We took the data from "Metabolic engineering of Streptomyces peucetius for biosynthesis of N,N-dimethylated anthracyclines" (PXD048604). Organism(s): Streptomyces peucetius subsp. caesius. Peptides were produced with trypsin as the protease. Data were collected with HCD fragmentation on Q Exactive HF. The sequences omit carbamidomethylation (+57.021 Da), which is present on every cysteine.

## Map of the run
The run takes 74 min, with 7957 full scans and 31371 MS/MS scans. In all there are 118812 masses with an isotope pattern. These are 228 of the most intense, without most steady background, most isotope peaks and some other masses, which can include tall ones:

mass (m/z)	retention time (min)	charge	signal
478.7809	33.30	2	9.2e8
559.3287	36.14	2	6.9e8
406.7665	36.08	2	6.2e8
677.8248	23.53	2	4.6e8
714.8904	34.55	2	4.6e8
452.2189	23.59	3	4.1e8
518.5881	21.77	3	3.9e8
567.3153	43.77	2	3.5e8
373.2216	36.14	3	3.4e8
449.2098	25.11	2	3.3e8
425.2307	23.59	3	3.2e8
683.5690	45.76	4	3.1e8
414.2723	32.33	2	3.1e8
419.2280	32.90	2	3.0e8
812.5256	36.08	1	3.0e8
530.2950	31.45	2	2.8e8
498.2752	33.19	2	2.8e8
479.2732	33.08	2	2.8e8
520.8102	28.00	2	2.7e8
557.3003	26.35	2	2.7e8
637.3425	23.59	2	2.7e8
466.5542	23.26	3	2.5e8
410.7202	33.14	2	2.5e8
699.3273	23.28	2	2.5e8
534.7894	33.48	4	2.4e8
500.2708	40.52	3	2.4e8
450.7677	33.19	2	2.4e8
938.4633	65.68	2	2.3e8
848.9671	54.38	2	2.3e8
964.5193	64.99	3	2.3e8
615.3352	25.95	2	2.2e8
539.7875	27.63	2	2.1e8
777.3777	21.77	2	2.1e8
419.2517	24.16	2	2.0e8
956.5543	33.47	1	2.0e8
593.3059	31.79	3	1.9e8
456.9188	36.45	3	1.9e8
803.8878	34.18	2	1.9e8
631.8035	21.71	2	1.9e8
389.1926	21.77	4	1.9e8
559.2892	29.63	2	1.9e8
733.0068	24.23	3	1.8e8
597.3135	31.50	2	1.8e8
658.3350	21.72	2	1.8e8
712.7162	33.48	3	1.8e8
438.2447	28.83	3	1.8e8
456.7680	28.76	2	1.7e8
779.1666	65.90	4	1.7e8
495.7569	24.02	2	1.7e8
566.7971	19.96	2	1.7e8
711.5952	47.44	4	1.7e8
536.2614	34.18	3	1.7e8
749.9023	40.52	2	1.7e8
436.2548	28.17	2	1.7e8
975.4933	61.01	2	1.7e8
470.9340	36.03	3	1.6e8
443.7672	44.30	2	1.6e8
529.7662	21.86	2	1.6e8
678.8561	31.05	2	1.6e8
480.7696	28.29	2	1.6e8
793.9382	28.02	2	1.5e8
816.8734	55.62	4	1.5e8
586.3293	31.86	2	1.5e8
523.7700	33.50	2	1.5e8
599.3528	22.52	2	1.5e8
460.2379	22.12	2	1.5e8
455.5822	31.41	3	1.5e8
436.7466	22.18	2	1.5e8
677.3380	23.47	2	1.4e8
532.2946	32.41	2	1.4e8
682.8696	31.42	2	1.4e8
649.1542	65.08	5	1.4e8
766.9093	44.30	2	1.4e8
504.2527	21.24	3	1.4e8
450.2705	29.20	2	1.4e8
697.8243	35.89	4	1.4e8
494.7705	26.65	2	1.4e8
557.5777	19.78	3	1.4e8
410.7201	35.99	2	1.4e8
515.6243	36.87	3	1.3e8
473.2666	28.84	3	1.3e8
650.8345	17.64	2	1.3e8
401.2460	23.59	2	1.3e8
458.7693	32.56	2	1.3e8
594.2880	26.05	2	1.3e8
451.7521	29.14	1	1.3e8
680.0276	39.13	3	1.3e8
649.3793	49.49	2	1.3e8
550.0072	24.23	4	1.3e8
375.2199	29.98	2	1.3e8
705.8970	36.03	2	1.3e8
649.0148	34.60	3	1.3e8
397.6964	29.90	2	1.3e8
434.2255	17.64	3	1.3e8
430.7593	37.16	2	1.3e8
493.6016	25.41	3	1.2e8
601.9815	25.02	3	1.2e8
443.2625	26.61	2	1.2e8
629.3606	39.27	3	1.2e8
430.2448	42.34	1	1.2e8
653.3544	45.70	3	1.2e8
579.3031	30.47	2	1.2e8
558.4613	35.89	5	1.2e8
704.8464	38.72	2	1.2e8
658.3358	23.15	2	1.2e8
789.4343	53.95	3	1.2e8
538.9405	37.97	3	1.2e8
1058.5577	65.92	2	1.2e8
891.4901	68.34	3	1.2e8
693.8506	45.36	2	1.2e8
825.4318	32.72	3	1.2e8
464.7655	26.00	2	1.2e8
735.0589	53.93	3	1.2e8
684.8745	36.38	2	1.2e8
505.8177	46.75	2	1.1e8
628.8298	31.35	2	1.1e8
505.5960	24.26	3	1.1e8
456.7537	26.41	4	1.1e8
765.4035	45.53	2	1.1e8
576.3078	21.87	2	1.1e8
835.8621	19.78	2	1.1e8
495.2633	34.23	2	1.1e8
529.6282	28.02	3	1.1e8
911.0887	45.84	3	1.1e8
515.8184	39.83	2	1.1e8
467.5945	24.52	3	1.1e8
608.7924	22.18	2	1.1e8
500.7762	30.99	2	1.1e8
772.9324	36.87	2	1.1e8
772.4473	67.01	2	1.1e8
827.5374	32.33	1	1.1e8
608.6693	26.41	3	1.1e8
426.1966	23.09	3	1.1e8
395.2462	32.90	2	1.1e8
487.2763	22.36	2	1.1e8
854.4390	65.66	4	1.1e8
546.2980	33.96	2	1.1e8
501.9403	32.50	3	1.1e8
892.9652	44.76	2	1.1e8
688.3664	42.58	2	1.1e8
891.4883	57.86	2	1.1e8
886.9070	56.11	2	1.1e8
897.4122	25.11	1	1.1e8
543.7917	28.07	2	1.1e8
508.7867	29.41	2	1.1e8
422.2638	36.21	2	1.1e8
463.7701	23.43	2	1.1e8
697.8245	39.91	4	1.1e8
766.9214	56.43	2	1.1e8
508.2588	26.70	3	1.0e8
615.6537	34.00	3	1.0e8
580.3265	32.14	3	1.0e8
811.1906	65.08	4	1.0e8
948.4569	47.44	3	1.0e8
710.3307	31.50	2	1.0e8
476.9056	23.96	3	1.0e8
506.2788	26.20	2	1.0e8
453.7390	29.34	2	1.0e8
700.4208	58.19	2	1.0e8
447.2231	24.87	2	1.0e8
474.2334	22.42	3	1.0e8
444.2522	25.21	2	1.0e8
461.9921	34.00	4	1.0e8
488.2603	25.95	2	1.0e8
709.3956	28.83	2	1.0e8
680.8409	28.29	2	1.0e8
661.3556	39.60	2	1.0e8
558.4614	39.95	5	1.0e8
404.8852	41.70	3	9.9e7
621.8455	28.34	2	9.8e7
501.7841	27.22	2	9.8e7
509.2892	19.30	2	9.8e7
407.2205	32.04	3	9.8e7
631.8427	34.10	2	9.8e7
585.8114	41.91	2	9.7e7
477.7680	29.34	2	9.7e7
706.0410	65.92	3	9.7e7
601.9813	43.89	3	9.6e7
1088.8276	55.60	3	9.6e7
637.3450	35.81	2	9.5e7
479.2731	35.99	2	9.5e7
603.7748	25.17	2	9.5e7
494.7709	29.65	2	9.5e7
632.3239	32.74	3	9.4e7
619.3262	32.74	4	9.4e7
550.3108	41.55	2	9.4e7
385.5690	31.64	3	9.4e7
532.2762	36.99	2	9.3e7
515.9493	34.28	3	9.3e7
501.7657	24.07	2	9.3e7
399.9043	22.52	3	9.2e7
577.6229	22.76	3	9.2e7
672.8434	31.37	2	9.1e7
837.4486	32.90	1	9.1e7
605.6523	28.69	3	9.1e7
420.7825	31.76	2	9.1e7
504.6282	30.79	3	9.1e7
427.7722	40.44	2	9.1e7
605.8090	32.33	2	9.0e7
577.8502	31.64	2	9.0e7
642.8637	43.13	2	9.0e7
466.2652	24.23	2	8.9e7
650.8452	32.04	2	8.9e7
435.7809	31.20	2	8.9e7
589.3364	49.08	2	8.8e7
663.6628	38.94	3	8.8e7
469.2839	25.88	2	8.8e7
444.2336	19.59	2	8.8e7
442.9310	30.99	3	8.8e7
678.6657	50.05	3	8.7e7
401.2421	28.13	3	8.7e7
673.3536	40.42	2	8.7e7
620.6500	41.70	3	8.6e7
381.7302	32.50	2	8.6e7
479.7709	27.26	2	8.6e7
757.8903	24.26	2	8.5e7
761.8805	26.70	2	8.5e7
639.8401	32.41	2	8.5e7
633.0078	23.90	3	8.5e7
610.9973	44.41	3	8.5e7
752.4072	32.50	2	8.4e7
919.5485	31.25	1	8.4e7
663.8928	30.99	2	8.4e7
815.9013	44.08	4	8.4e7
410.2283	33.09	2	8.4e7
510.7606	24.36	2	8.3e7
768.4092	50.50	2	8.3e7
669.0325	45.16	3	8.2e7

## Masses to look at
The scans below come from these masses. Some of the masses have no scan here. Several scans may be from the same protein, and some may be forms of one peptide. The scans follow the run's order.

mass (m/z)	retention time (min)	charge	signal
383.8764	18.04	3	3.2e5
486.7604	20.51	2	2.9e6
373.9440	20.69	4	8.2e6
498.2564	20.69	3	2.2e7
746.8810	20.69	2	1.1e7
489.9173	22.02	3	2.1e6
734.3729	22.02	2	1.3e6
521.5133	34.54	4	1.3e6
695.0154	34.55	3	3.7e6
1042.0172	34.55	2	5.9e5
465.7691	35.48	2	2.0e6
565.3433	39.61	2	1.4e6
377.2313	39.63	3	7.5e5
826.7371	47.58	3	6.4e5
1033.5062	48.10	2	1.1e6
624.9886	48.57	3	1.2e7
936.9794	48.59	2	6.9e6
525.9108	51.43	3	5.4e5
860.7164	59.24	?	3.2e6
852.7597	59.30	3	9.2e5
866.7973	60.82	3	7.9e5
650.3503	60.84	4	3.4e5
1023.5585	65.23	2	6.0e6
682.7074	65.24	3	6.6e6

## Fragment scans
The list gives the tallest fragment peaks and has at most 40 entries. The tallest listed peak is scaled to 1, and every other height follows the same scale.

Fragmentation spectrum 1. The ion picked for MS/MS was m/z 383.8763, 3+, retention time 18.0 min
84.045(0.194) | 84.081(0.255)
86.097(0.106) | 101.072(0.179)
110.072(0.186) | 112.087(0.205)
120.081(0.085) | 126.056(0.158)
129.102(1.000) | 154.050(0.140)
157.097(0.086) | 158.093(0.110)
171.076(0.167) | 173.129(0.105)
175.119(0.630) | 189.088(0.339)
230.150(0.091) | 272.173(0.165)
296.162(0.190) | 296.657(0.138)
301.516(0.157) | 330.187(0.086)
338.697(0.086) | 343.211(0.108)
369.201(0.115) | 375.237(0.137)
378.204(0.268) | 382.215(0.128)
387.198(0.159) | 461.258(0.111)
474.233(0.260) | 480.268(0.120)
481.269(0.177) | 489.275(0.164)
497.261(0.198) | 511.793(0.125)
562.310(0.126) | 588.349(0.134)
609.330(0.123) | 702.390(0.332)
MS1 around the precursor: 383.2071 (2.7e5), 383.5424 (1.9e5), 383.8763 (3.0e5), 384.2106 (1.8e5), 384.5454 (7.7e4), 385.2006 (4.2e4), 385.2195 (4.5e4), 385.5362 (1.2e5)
Ranked matches:
- RTESPTFRR | 80%
What each peak is: 175.119 (y1), 338.697 (y5^2+), 382.215 (y6^2+), 497.261 (y8^2+), 387.198 (b3), 474.233 (b4), 158.093 (y1-NH3), 461.258 (y3-NH3), 562.310 (y4-NH3), 330.187 (y5-NH3^2+), 378.204 (prec-NH3^3+), 84.045 (imm(E-H2O)), 112.087 (imm(R-NH3)), 120.081 (imm(F))

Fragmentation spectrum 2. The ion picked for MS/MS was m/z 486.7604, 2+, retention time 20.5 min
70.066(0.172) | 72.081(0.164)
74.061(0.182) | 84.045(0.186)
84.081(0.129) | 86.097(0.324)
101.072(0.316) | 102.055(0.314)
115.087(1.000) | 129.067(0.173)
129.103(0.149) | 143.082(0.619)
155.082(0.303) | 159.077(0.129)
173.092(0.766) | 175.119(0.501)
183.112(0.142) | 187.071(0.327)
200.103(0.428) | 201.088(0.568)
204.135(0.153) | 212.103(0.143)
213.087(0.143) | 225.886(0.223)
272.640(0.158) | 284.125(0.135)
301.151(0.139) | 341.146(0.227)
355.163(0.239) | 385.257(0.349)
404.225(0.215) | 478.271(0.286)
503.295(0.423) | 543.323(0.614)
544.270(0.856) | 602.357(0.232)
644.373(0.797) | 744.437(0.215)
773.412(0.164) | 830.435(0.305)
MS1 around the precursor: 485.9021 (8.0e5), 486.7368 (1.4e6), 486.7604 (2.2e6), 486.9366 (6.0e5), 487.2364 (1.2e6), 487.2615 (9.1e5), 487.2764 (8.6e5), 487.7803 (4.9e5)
Ranked matches:
- AAGETGTPIR | 99%
What each peak is: 175.119 (y1), 385.257 (y3), 543.323 (y5), 644.373 (y6), 773.412 (y7), 830.435 (y8), 143.082 (b2), 200.103 (b3), 115.087 (a2), 101.072 (internal-AG-CO), 129.067 (internal-AG), 159.077 (internal-TG), 187.071 (internal-GE), 70.066 (imm(P)), 74.061 (imm(T)), 84.045 (imm(E-H2O)), 86.097 (imm(L/I)), 102.055 (imm(E))

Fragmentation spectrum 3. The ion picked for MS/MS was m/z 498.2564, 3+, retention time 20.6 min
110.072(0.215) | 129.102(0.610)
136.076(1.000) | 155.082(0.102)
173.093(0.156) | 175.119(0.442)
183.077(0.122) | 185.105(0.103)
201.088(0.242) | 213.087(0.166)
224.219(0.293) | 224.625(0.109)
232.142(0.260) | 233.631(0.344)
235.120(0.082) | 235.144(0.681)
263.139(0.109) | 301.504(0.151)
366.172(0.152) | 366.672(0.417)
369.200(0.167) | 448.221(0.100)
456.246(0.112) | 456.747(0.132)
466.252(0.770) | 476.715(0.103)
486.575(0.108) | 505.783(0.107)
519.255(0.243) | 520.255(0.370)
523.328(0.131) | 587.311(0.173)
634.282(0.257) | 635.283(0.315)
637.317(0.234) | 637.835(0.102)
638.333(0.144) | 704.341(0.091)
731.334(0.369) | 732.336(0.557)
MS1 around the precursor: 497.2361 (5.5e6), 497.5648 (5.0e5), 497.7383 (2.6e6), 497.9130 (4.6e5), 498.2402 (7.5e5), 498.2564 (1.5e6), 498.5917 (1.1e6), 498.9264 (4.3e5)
Ranked matches:
- EAVKLDAEGNPHGR | 99%
What each peak is: 175.119 (y1), 232.142 (y2), 369.200 (y3), 185.105 (y3^2+), 466.252 (y4), 233.631 (y4^2+), 637.317 (y6), 476.715 (y9^2+), 201.088 (b2), 637.835 (y12-H2O^2+), 638.333 (y12-NH3^2+), 183.077 (b2-H2O), 523.328 (b5-H2O), 173.093 (a2), 110.072 (imm(H))

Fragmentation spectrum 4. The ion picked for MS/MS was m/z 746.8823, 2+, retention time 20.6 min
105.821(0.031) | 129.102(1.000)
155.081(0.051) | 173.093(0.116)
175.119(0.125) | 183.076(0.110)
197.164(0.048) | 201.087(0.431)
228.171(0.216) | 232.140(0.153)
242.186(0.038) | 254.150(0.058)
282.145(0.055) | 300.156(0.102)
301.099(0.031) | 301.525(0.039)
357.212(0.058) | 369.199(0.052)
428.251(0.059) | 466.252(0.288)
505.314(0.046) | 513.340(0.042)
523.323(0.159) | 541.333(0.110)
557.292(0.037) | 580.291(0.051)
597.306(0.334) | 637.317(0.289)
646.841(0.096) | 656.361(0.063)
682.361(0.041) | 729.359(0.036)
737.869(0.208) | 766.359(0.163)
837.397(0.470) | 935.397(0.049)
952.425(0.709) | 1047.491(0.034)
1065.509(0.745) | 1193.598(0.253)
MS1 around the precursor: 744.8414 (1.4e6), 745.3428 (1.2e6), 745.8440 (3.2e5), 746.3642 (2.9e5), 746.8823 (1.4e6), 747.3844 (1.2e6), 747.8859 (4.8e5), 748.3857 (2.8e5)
The same neutral mass as scan 3, in a different charge state and at about the same time. Shared peaks include that scan's b2, y1, y2, y3, y4 and y6.
Ranked matches:
- EAVKLDAEGNPHGR | 99%
What each peak is: 175.119 (y1), 232.140 (y2), 369.199 (y3), 466.252 (y4), 580.291 (y5), 637.317 (y6), 766.359 (y7), 837.397 (y8), 952.425 (y9), 1065.509 (y10), 1193.598 (y11), 597.306 (y11^2+), 646.841 (y12^2+), 682.361 (y13^2+), 201.087 (b2), 300.156 (b3), 428.251 (b4), 541.333 (b5), 656.361 (b6), 935.397 (y9-NH3), 1047.491 (y10-H2O), 183.076 (b2-H2O), 282.145 (b3-H2O), 523.323 (b5-H2O), 173.093 (a2), 513.340 (a5), 737.869 (prec-H2O^2+), 228.171 (internal-VK), 242.186 (internal-KL), 357.212 (internal-KLD)

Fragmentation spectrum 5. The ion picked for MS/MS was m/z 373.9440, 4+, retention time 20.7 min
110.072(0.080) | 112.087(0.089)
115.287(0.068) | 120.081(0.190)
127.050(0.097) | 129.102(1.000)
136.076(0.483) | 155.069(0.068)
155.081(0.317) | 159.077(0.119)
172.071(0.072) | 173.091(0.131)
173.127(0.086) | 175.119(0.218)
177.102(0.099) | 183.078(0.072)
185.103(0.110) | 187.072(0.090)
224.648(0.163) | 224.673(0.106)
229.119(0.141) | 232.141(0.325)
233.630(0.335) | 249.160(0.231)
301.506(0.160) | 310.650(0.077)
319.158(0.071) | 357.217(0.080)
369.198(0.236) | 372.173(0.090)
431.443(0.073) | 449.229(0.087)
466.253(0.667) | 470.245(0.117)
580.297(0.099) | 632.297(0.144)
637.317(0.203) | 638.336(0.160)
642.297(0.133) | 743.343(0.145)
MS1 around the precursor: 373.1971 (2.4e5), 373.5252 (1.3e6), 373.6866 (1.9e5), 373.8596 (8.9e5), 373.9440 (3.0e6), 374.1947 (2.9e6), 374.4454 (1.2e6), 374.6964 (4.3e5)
Same neutral mass as scan 3, in a different charge state and at about the same time. Shared peaks include that scan's y1, y2, y3, y3^2+, y4, y4^2+ and y6.
Ranked matches:
- EAVKLDAEGNPHGR | 90%
What each peak is: 175.119 (y1), 232.141 (y2), 369.198 (y3), 185.103 (y3^2+), 466.253 (y4), 233.630 (y4^2+), 580.297 (y5), 637.317 (y6), 319.158 (y6^2+), 449.229 (y4-NH3), 310.650 (y6-NH3^2+), 183.078 (b2-H2O), 173.091 (a2), 110.072 (imm(H)), 112.087 (imm(R-NH3))

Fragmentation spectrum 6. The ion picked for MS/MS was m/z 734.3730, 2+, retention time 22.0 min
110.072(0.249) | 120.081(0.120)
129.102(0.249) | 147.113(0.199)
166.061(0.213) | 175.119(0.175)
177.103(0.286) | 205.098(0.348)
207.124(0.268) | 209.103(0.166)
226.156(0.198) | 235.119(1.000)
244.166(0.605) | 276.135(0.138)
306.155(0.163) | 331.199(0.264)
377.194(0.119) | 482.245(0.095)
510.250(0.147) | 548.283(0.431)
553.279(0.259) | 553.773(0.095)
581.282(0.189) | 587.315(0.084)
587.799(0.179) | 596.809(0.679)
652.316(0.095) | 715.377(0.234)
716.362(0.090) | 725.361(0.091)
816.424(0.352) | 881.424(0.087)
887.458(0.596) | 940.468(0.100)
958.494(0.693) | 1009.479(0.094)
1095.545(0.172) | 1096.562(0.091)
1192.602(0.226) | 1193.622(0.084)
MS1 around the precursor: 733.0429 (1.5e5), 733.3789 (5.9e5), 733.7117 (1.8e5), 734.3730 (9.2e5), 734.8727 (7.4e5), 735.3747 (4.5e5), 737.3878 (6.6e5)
Ranked matches:
- GFAPHAATGAGAQSPK | 99%
What each peak is: 147.113 (y1), 244.166 (y2), 331.199 (y3), 587.315 (y6), 715.377 (y8), 816.424 (y9), 887.458 (y10), 958.494 (y11), 1095.545 (y12), 548.283 (y12^2+), 1192.602 (y13), 596.809 (y13^2+), 205.098 (b2), 276.135 (b3), 510.250 (b5), 581.282 (b6), 652.316 (b7), 377.194 (b8^2+), 881.424 (b10), 1009.479 (b12), 129.102 (y1-H2O), 226.156 (y2-H2O), 940.468 (y11-H2O), 587.799 (y13-H2O^2+), 177.103 (a2), 725.361 (prec-H2O^2+), 207.124 (internal-PH-CO), 209.103 (internal-HA), 235.119 (internal-PH), 306.155 (internal-APH), 110.072 (imm(H)), 120.081 (imm(F))

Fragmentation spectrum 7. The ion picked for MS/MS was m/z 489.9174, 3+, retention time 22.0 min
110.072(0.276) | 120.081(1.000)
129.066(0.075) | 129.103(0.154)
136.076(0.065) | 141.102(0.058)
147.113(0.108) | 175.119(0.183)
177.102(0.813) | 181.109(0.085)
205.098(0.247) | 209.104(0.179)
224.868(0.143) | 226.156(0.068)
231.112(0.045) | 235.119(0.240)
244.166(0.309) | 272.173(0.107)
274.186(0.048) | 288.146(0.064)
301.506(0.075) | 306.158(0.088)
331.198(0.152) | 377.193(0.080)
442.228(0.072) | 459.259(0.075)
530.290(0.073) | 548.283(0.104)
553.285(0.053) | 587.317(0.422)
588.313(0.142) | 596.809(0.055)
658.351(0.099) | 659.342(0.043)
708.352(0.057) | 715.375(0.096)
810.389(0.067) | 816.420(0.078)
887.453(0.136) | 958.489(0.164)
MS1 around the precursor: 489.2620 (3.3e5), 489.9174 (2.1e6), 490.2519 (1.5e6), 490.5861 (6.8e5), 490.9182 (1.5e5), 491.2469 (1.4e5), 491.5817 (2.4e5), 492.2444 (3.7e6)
The same neutral mass as scan 6, in a different charge state and at about the same time. Recurring here: that scan's y3, y6, y8, y9, y10, y11, y12^2+ and y13^2+.
Ranked matches:
- GFAPHAATGAGAQSPK | 99%
What each peak is: 147.113 (y1), 244.166 (y2), 331.198 (y3), 459.259 (y4), 530.290 (y5), 587.317 (y6), 658.351 (y7), 715.375 (y8), 816.420 (y9), 887.453 (y10), 958.489 (y11), 548.283 (y12^2+), 596.809 (y13^2+), 205.098 (b2), 377.193 (b8^2+), 810.389 (b9), 129.103 (y1-H2O), 226.156 (y2-H2O), 442.228 (y4-NH3), 177.102 (a2), 129.066 (internal-GA), 181.109 (internal-HA-CO), 209.104 (internal-HA), 235.119 (internal-PH), 306.158 (internal-APH), 110.072 (imm(H)), 120.081 (imm(F))

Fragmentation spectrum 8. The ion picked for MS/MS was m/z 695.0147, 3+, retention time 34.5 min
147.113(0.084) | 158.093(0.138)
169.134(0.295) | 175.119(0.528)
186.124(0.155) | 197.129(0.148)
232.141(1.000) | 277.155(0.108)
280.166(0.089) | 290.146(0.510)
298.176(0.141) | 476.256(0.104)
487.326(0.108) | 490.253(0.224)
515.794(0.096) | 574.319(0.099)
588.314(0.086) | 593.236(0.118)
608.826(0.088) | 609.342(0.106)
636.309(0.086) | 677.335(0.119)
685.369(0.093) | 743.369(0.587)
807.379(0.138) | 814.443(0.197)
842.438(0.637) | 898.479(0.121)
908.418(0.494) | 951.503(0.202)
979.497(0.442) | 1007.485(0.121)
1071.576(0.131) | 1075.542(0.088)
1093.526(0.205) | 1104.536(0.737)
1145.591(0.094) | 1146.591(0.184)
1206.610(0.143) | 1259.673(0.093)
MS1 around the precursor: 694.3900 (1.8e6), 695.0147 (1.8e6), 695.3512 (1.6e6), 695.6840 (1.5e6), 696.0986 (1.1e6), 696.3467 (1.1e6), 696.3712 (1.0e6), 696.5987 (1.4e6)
Ranked matches:
- LRESGAEVHPVTLTGMDDR | 99%
What each peak is: 175.119 (y1), 290.146 (y2), 593.236 (y5), 908.418 (y8), 1007.485 (y9), 1104.536 (y10), 743.369 (b7), 842.438 (b8), 979.497 (b9), 490.253 (b9^2+), 588.314 (b11^2+), 158.093 (y1-NH3), 814.443 (a8), 951.503 (a9), 169.134 (internal-PV-CO), 197.129 (internal-PV), 280.166 (internal-PVT-H2O), 298.176 (internal-PVT)

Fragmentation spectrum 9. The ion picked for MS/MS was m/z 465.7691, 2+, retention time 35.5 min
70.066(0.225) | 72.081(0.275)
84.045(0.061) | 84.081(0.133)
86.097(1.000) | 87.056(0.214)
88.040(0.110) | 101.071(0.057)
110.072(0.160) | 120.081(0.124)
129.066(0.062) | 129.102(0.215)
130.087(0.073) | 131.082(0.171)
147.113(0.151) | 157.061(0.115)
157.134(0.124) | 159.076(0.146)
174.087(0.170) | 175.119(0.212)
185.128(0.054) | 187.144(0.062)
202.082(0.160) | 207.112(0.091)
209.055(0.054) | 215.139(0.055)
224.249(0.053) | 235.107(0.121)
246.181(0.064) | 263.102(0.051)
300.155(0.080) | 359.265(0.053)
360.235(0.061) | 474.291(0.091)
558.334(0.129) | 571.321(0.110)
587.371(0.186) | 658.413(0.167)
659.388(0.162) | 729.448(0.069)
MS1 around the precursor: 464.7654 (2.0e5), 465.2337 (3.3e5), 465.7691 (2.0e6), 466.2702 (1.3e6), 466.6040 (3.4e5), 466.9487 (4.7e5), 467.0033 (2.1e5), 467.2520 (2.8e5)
Ranked matches:
- NSAALDLVK | 99%
What each peak is: 147.113 (y1), 246.181 (y2), 359.265 (y3), 474.291 (y4), 587.371 (y5), 658.413 (y6), 729.448 (y7), 202.082 (b2), 129.102 (y1-H2O), 130.087 (y1-NH3), 87.056 (a1), 174.087 (a2), 131.082 (internal-SA-CO), 157.134 (internal-AL-CO), 159.076 (internal-SA), 185.128 (internal-AL), 300.155 (internal-ALD), 72.081 (imm(V)), 84.081 (imm(K-NH3)), 86.097 (imm(L/I)), 88.040 (imm(D))

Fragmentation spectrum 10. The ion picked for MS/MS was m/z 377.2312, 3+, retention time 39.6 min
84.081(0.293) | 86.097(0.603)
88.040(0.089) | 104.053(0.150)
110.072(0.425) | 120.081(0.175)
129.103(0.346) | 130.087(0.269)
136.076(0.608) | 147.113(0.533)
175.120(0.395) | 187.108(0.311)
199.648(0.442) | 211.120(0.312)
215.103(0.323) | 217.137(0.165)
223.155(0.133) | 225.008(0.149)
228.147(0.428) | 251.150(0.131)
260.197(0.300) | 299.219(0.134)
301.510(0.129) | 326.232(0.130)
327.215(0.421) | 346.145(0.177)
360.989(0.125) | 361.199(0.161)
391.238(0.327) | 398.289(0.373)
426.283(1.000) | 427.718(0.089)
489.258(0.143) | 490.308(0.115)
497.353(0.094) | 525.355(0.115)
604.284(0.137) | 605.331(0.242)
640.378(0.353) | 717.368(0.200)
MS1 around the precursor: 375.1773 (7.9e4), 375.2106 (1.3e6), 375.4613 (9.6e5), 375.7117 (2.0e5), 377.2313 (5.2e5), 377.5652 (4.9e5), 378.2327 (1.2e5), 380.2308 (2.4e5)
Ranked matches:
- ARVVVDVMLK | 99%
What each peak is: 147.113 (y1), 260.197 (y2), 391.238 (y3), 490.308 (y4), 605.331 (y5), 228.147 (b2), 327.215 (b3), 426.283 (b4), 525.355 (b5), 640.378 (b6), 129.103 (y1-H2O), 130.087 (y1-NH3), 211.120 (b2-NH3), 299.219 (a3), 398.289 (a4), 497.353 (a5), 187.108 (internal-VD-CO), 215.103 (internal-VD), 346.145 (internal-DVM), 84.081 (imm(K-NH3)), 86.097 (imm(L/I)), 88.040 (imm(D)), 104.053 (imm(M))

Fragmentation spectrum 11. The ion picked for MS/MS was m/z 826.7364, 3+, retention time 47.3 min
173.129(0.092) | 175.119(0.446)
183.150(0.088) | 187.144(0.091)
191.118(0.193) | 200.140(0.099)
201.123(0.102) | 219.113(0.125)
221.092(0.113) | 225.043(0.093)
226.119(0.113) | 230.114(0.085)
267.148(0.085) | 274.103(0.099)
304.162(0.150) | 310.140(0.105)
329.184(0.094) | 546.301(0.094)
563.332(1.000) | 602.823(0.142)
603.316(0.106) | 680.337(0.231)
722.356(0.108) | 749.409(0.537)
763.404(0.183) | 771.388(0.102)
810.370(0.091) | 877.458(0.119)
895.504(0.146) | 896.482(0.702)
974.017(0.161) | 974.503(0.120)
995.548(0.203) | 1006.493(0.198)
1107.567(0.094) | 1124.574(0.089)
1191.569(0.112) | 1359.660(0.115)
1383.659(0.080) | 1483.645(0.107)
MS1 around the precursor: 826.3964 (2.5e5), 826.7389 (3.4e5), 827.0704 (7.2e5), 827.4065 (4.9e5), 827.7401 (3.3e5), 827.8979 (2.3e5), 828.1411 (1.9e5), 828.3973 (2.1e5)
Ranked matches:
- FAQGPNHTLEDGSEVFWPYKR | 80%
- FAQGPNHTLDDGTEVFWPYKR | 10%
Another sequence also explains some of the peaks.
What each peak is for the leading candidate: 175.119 (y1), 563.332 (y4), 749.409 (y5), 896.482 (y6), 995.548 (y7), 1383.659 (y11), 219.113 (b2), 1483.645 (b14), 546.301 (y4-NH3), 1107.567 (y8-NH3), 191.118 (a2), 274.103 (internal-GSE)

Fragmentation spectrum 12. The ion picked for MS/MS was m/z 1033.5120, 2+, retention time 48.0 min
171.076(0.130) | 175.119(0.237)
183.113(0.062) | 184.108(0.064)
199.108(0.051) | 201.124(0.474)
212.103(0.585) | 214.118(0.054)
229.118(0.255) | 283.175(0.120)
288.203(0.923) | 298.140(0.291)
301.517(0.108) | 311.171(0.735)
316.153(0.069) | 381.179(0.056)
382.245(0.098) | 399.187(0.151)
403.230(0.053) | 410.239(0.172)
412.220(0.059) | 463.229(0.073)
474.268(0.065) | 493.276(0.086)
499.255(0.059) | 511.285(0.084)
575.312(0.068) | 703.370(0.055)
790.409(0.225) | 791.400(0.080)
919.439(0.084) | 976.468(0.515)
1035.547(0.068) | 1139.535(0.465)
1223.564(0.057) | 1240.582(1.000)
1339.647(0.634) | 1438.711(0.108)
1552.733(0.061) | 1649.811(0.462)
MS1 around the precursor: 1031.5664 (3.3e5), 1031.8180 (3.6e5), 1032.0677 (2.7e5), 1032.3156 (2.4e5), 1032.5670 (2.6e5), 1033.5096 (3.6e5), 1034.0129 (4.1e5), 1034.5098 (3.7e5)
Ranked matches:
- DLSTPNVVTYGESQTADLR | 99%
What each peak is: 175.119 (y1), 288.203 (y2), 403.230 (y3), 474.268 (y4), 575.312 (y5), 703.370 (y6), 790.409 (y7), 919.439 (y8), 976.468 (y9), 1139.535 (y10), 1240.582 (y11), 1339.647 (y12), 1438.711 (y13), 1552.733 (y14), 1649.811 (y15), 229.118 (b2), 316.153 (b3), 1223.564 (y11-NH3), 298.140 (b3-H2O), 399.187 (b4-H2O), 201.124 (a2), 184.108 (internal-PN-CO), 199.108 (internal-TP), 212.103 (internal-PN), 214.118 (internal-NV), 311.171 (internal-PNV), 410.239 (internal-PNVV), 412.220 (internal-TPNV), 511.285 (internal-PNVVT)

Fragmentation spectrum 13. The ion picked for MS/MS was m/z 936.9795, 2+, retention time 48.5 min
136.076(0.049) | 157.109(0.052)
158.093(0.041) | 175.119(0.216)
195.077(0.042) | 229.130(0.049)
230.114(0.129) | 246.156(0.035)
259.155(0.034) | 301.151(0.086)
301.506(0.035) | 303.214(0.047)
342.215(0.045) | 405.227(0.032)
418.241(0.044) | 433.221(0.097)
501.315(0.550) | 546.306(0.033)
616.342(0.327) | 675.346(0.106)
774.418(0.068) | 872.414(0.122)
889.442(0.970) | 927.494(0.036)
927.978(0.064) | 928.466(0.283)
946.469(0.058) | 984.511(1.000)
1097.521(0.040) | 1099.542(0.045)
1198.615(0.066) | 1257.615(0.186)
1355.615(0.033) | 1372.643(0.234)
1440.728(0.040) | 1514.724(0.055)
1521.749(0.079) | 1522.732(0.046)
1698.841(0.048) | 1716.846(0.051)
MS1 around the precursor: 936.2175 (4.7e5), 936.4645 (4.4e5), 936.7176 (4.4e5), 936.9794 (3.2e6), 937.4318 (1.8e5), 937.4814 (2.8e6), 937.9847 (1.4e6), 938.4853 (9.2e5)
Ranked matches:
- RFELEVDGPVDDAALAR | 99%
What each peak is: 175.119 (y1), 246.156 (y2), 501.315 (y5), 616.342 (y6), 927.494 (y9), 984.511 (y10), 1099.542 (y11), 1198.615 (y12), 1440.728 (y14), 1716.846 (y16), 433.221 (b3), 546.306 (b4), 675.346 (b5), 774.418 (b6), 889.442 (b7), 946.469 (b8), 1257.615 (b11), 1372.643 (b12), 1514.724 (b14), 1698.841 (b16), 157.109 (y1-H2O), 158.093 (y1-NH3), 229.130 (y2-NH3), 342.215 (y3-NH3), 872.414 (b7-NH3), 1355.615 (b12-NH3), 405.227 (a3), 927.978 (prec-H2O^2+), 928.466 (prec-NH3^2+)

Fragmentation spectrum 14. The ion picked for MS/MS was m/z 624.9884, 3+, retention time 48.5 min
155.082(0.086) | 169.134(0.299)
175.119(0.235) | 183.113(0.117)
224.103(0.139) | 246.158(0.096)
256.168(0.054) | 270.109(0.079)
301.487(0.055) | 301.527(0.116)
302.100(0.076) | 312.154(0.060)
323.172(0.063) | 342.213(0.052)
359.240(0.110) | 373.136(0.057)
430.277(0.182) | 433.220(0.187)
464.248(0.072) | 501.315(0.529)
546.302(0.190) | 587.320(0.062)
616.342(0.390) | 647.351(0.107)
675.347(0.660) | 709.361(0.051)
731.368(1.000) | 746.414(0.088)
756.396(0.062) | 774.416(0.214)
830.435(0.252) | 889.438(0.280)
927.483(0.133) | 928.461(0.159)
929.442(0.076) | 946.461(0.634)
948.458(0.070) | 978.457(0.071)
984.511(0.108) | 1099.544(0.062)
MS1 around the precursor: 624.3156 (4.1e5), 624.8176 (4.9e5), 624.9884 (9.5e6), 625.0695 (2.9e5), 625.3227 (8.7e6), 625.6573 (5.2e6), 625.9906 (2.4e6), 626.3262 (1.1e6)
The same neutral mass as scan 13, at another charge and at about the same time. The peaks in common include scan 13's b8, y1, y2, y5, y6, y9, y10 and y11.
Ranked matches:
- RFELEVDGPVDDAALAR | 99%
What each peak is: 175.119 (y1), 246.158 (y2), 359.240 (y3), 430.277 (y4), 501.315 (y5), 616.342 (y6), 731.368 (y7), 830.435 (y8), 927.483 (y9), 464.248 (y9^2+), 984.511 (y10), 1099.544 (y11), 433.220 (b3), 546.302 (b4), 675.347 (b5), 774.416 (b6), 889.438 (b7), 946.461 (b8), 342.213 (y3-NH3), 756.396 (b6-H2O), 928.461 (b8-H2O), 929.442 (b8-NH3), 647.351 (a5), 155.082 (internal-GP), 270.109 (internal-DGP), 302.100 (internal-DDA), 312.154 (internal-PVD), 373.136 (internal-DDAA)

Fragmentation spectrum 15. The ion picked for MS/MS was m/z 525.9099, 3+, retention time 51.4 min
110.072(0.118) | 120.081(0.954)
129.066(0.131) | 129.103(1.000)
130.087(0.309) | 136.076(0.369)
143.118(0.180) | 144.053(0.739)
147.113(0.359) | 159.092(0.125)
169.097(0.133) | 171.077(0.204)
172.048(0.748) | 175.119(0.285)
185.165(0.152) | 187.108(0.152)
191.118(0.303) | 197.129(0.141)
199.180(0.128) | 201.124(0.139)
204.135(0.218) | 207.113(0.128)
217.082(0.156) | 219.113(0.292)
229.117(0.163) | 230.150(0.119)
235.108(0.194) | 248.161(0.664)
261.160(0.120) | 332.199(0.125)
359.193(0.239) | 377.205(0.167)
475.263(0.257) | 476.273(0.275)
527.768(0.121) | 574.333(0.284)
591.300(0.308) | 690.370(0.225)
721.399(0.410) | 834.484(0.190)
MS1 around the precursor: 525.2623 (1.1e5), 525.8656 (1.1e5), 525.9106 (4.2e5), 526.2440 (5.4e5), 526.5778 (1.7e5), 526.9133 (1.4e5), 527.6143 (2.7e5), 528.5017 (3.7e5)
Ranked matches: not identified

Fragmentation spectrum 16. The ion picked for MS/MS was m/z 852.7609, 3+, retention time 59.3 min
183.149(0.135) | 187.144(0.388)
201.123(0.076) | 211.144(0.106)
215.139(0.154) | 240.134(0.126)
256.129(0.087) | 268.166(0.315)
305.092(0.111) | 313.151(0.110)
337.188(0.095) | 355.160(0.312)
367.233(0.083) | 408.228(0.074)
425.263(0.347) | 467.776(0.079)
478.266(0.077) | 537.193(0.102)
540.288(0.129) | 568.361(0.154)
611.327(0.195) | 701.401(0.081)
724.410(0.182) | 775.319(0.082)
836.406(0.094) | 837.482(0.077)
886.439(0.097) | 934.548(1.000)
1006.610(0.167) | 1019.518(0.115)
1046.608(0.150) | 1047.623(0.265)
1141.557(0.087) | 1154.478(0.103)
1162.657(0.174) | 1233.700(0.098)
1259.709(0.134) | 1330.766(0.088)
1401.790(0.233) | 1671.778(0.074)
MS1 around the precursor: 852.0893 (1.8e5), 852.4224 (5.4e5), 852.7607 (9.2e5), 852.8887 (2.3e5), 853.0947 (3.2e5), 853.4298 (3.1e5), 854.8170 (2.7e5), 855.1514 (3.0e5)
Ranked matches:
- TLSGCVYGNSDPAADLPLLADHIR with an M+1 precursor | 90%
What each peak is: 425.263 (y3), 540.288 (y4), 611.327 (y5), 724.410 (y6), 934.548 (y8), 467.776 (y8^2+), 1047.623 (y9), 1162.657 (y10), 1233.700 (y11), 1401.790 (y13), 701.401 (y13^2+), 215.139 (b2), 1154.478 (b11), 187.144 (a2), 183.149 (internal-LP-CO), 201.123 (internal-LS), 211.144 (internal-LP), 240.134 (internal-PAA), 305.092 (internal-SGC), 355.160 (internal-DPAA)

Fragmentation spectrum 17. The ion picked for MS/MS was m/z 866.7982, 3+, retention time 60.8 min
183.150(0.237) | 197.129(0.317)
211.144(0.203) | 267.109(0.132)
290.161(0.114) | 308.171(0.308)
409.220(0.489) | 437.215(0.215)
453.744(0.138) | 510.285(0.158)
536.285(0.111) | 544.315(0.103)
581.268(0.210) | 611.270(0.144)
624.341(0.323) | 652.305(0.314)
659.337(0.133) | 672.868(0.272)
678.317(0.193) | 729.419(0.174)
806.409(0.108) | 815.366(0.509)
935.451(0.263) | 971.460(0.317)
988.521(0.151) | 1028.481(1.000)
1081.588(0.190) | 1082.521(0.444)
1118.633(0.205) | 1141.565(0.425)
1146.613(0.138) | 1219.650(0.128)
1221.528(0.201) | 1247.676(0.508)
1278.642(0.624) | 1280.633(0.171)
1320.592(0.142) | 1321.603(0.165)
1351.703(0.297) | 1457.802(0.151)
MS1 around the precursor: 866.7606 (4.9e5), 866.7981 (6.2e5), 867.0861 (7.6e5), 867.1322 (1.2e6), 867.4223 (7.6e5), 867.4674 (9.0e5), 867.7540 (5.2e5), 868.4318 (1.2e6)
Ranked matches:
- LGHEVVDRLVEPLLGGVYAGDAYR | 99%
What each peak is: 409.220 (y3), 581.268 (y5), 652.305 (y6), 815.366 (y7), 971.460 (y9), 1028.481 (y10), 1141.565 (y11), 1351.703 (y13), 1081.588 (y20^2+), 308.171 (b3), 437.215 (b4), 536.285 (b5), 453.744 (b8^2+), 510.285 (b9^2+), 1118.633 (b10), 1247.676 (b11), 624.341 (b11^2+), 672.868 (b12^2+), 1457.802 (b13), 290.161 (b3-H2O), 183.150 (internal-PL-CO), 211.144 (internal-PL), 267.109 (internal-HE)
Another precursor seems to contribute: KAGTSVDFDGNEVPVFGTVAEAMEK, 3+, precursor 866.75. Ions: 659.337 (b7), 678.317 (y6), 806.409 (b8), 935.451 (y9), 1082.521 (y10), 1278.642 (y12)

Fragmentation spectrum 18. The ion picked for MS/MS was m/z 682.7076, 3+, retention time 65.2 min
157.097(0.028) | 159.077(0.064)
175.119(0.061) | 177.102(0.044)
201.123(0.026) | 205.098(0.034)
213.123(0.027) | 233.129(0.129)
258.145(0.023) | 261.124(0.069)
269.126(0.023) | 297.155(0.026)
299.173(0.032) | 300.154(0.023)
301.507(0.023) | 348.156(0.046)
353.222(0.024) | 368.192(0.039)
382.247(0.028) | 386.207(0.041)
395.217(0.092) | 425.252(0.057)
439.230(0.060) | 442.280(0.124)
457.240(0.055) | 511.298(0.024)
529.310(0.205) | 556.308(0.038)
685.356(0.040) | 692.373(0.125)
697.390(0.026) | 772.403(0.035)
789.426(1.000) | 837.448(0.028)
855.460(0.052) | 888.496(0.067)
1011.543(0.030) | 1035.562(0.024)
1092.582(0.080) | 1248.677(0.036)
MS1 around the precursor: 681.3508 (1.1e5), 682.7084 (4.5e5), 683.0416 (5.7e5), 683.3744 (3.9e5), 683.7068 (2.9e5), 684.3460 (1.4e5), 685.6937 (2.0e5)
Ranked matches:
- SAVGAAVELGVGFVPYSPLGR | 99%
What each peak is: 175.119 (y1), 442.280 (y4), 529.310 (y5), 692.373 (y6), 789.426 (y7), 395.217 (y7^2+), 888.496 (y8), 1035.562 (y9), 1092.582 (y10), 1248.677 (y12), 159.077 (b2), 258.145 (b3), 386.207 (b5), 457.240 (b6), 556.308 (b7), 685.356 (b8), 855.460 (b10), 1011.543 (b12), 425.252 (y4-NH3), 511.298 (y5-H2O), 772.403 (y7-NH3), 297.155 (b4-H2O), 368.192 (b5-H2O), 439.230 (b6-H2O), 837.448 (b10-H2O), 157.097 (internal-VG), 177.102 (internal-GF-CO), 205.098 (internal-GF), 233.129 (internal-PY-CO), 261.124 (internal-PY), 299.173 (internal-AVGA), 300.154 (internal-AVE), 348.156 (internal-PYS)

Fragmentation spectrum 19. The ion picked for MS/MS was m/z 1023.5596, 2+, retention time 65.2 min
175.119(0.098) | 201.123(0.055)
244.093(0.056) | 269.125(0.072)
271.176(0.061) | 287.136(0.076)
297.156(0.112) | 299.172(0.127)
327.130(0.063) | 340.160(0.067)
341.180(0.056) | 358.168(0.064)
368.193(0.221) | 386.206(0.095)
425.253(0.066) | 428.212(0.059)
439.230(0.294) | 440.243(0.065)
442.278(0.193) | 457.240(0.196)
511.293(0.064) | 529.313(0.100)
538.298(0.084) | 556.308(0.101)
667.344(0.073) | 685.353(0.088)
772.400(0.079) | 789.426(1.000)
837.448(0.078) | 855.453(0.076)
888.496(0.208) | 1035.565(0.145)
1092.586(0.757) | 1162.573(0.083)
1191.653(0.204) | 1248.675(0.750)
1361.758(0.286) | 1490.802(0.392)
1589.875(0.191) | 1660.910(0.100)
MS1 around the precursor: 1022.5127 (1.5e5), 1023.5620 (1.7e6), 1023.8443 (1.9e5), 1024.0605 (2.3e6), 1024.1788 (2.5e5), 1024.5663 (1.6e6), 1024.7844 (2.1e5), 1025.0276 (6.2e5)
The same neutral mass as scan 18, in a different charge state and at about the same time. Shared peaks include scan 18's y1, y4, y5, y7, y8, y9, y10 and y12.
Ranked matches:
- SAVGAAVELGVGFVPYSPLGR | 99%
What each peak is: 175.119 (y1), 442.278 (y4), 529.313 (y5), 789.426 (y7), 888.496 (y8), 1035.565 (y9), 1092.586 (y10), 1191.653 (y11), 1248.675 (y12), 1361.758 (y13), 1490.802 (y14), 1589.875 (y15), 1660.910 (y16), 386.206 (b5), 457.240 (b6), 556.308 (b7), 685.353 (b8), 855.453 (b10), 425.253 (y4-NH3), 772.400 (y7-NH3), 297.156 (b4-H2O), 368.193 (b5-H2O), 439.230 (b6-H2O), 538.298 (b7-H2O), 667.344 (b8-H2O), 837.448 (b10-H2O), 299.172 (internal-AVGA)

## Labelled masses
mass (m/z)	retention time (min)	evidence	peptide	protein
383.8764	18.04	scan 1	RTESPTFRR (uncertain)	-
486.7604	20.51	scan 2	AAGETGTPIR	-
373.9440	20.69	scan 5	EAVKLDAEGNPHGR	-
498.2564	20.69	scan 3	EAVKLDAEGNPHGR	-
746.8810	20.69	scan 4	EAVKLDAEGNPHGR	-
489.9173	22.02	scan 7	GFAPHAATGAGAQSPK	-
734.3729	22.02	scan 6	GFAPHAATGAGAQSPK	-
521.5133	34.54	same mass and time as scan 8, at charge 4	LRESGAEVHPVTLTGMDDR	-
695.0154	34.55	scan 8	LRESGAEVHPVTLTGMDDR	-
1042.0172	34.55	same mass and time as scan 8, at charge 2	LRESGAEVHPVTLTGMDDR	-
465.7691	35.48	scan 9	NSAALDLVK	SIMPL domain-containing protein (A0ABY6I3J2)
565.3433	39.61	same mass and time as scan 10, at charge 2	ARVVVDVMLK	purS
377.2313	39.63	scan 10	ARVVVDVMLK	purS
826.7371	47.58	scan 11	FAQGPNHTLEDGSEVFWPYKR (uncertain)	-
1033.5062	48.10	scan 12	DLSTPNVVTYGESQTADLR	-
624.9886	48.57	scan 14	RFELEVDGPVDDAALAR	purS
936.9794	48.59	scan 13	RFELEVDGPVDDAALAR	purS
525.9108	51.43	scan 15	not assigned	-
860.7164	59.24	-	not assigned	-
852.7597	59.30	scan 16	TLSGCVYGNSDPAADLPLLADHIR with an M+1 precursor	-
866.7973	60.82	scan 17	LGHEVVDRLVEPLLGGVYAGDAYR	-
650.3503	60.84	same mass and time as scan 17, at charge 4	LGHEVVDRLVEPLLGGVYAGDAYR	-
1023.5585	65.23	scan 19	SAVGAAVELGVGFVPYSPLGR	-
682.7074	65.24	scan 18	SAVGAAVELGVGFVPYSPLGR	-

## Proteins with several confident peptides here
- Scans 10, 13 and 14: 2 peptides of Phosphoribosylformylglycinamidine synthase subunit PurS (purS, A0ABY6I7Y1). These scans cover residues 2-11 and 42-58 of its 81 residues.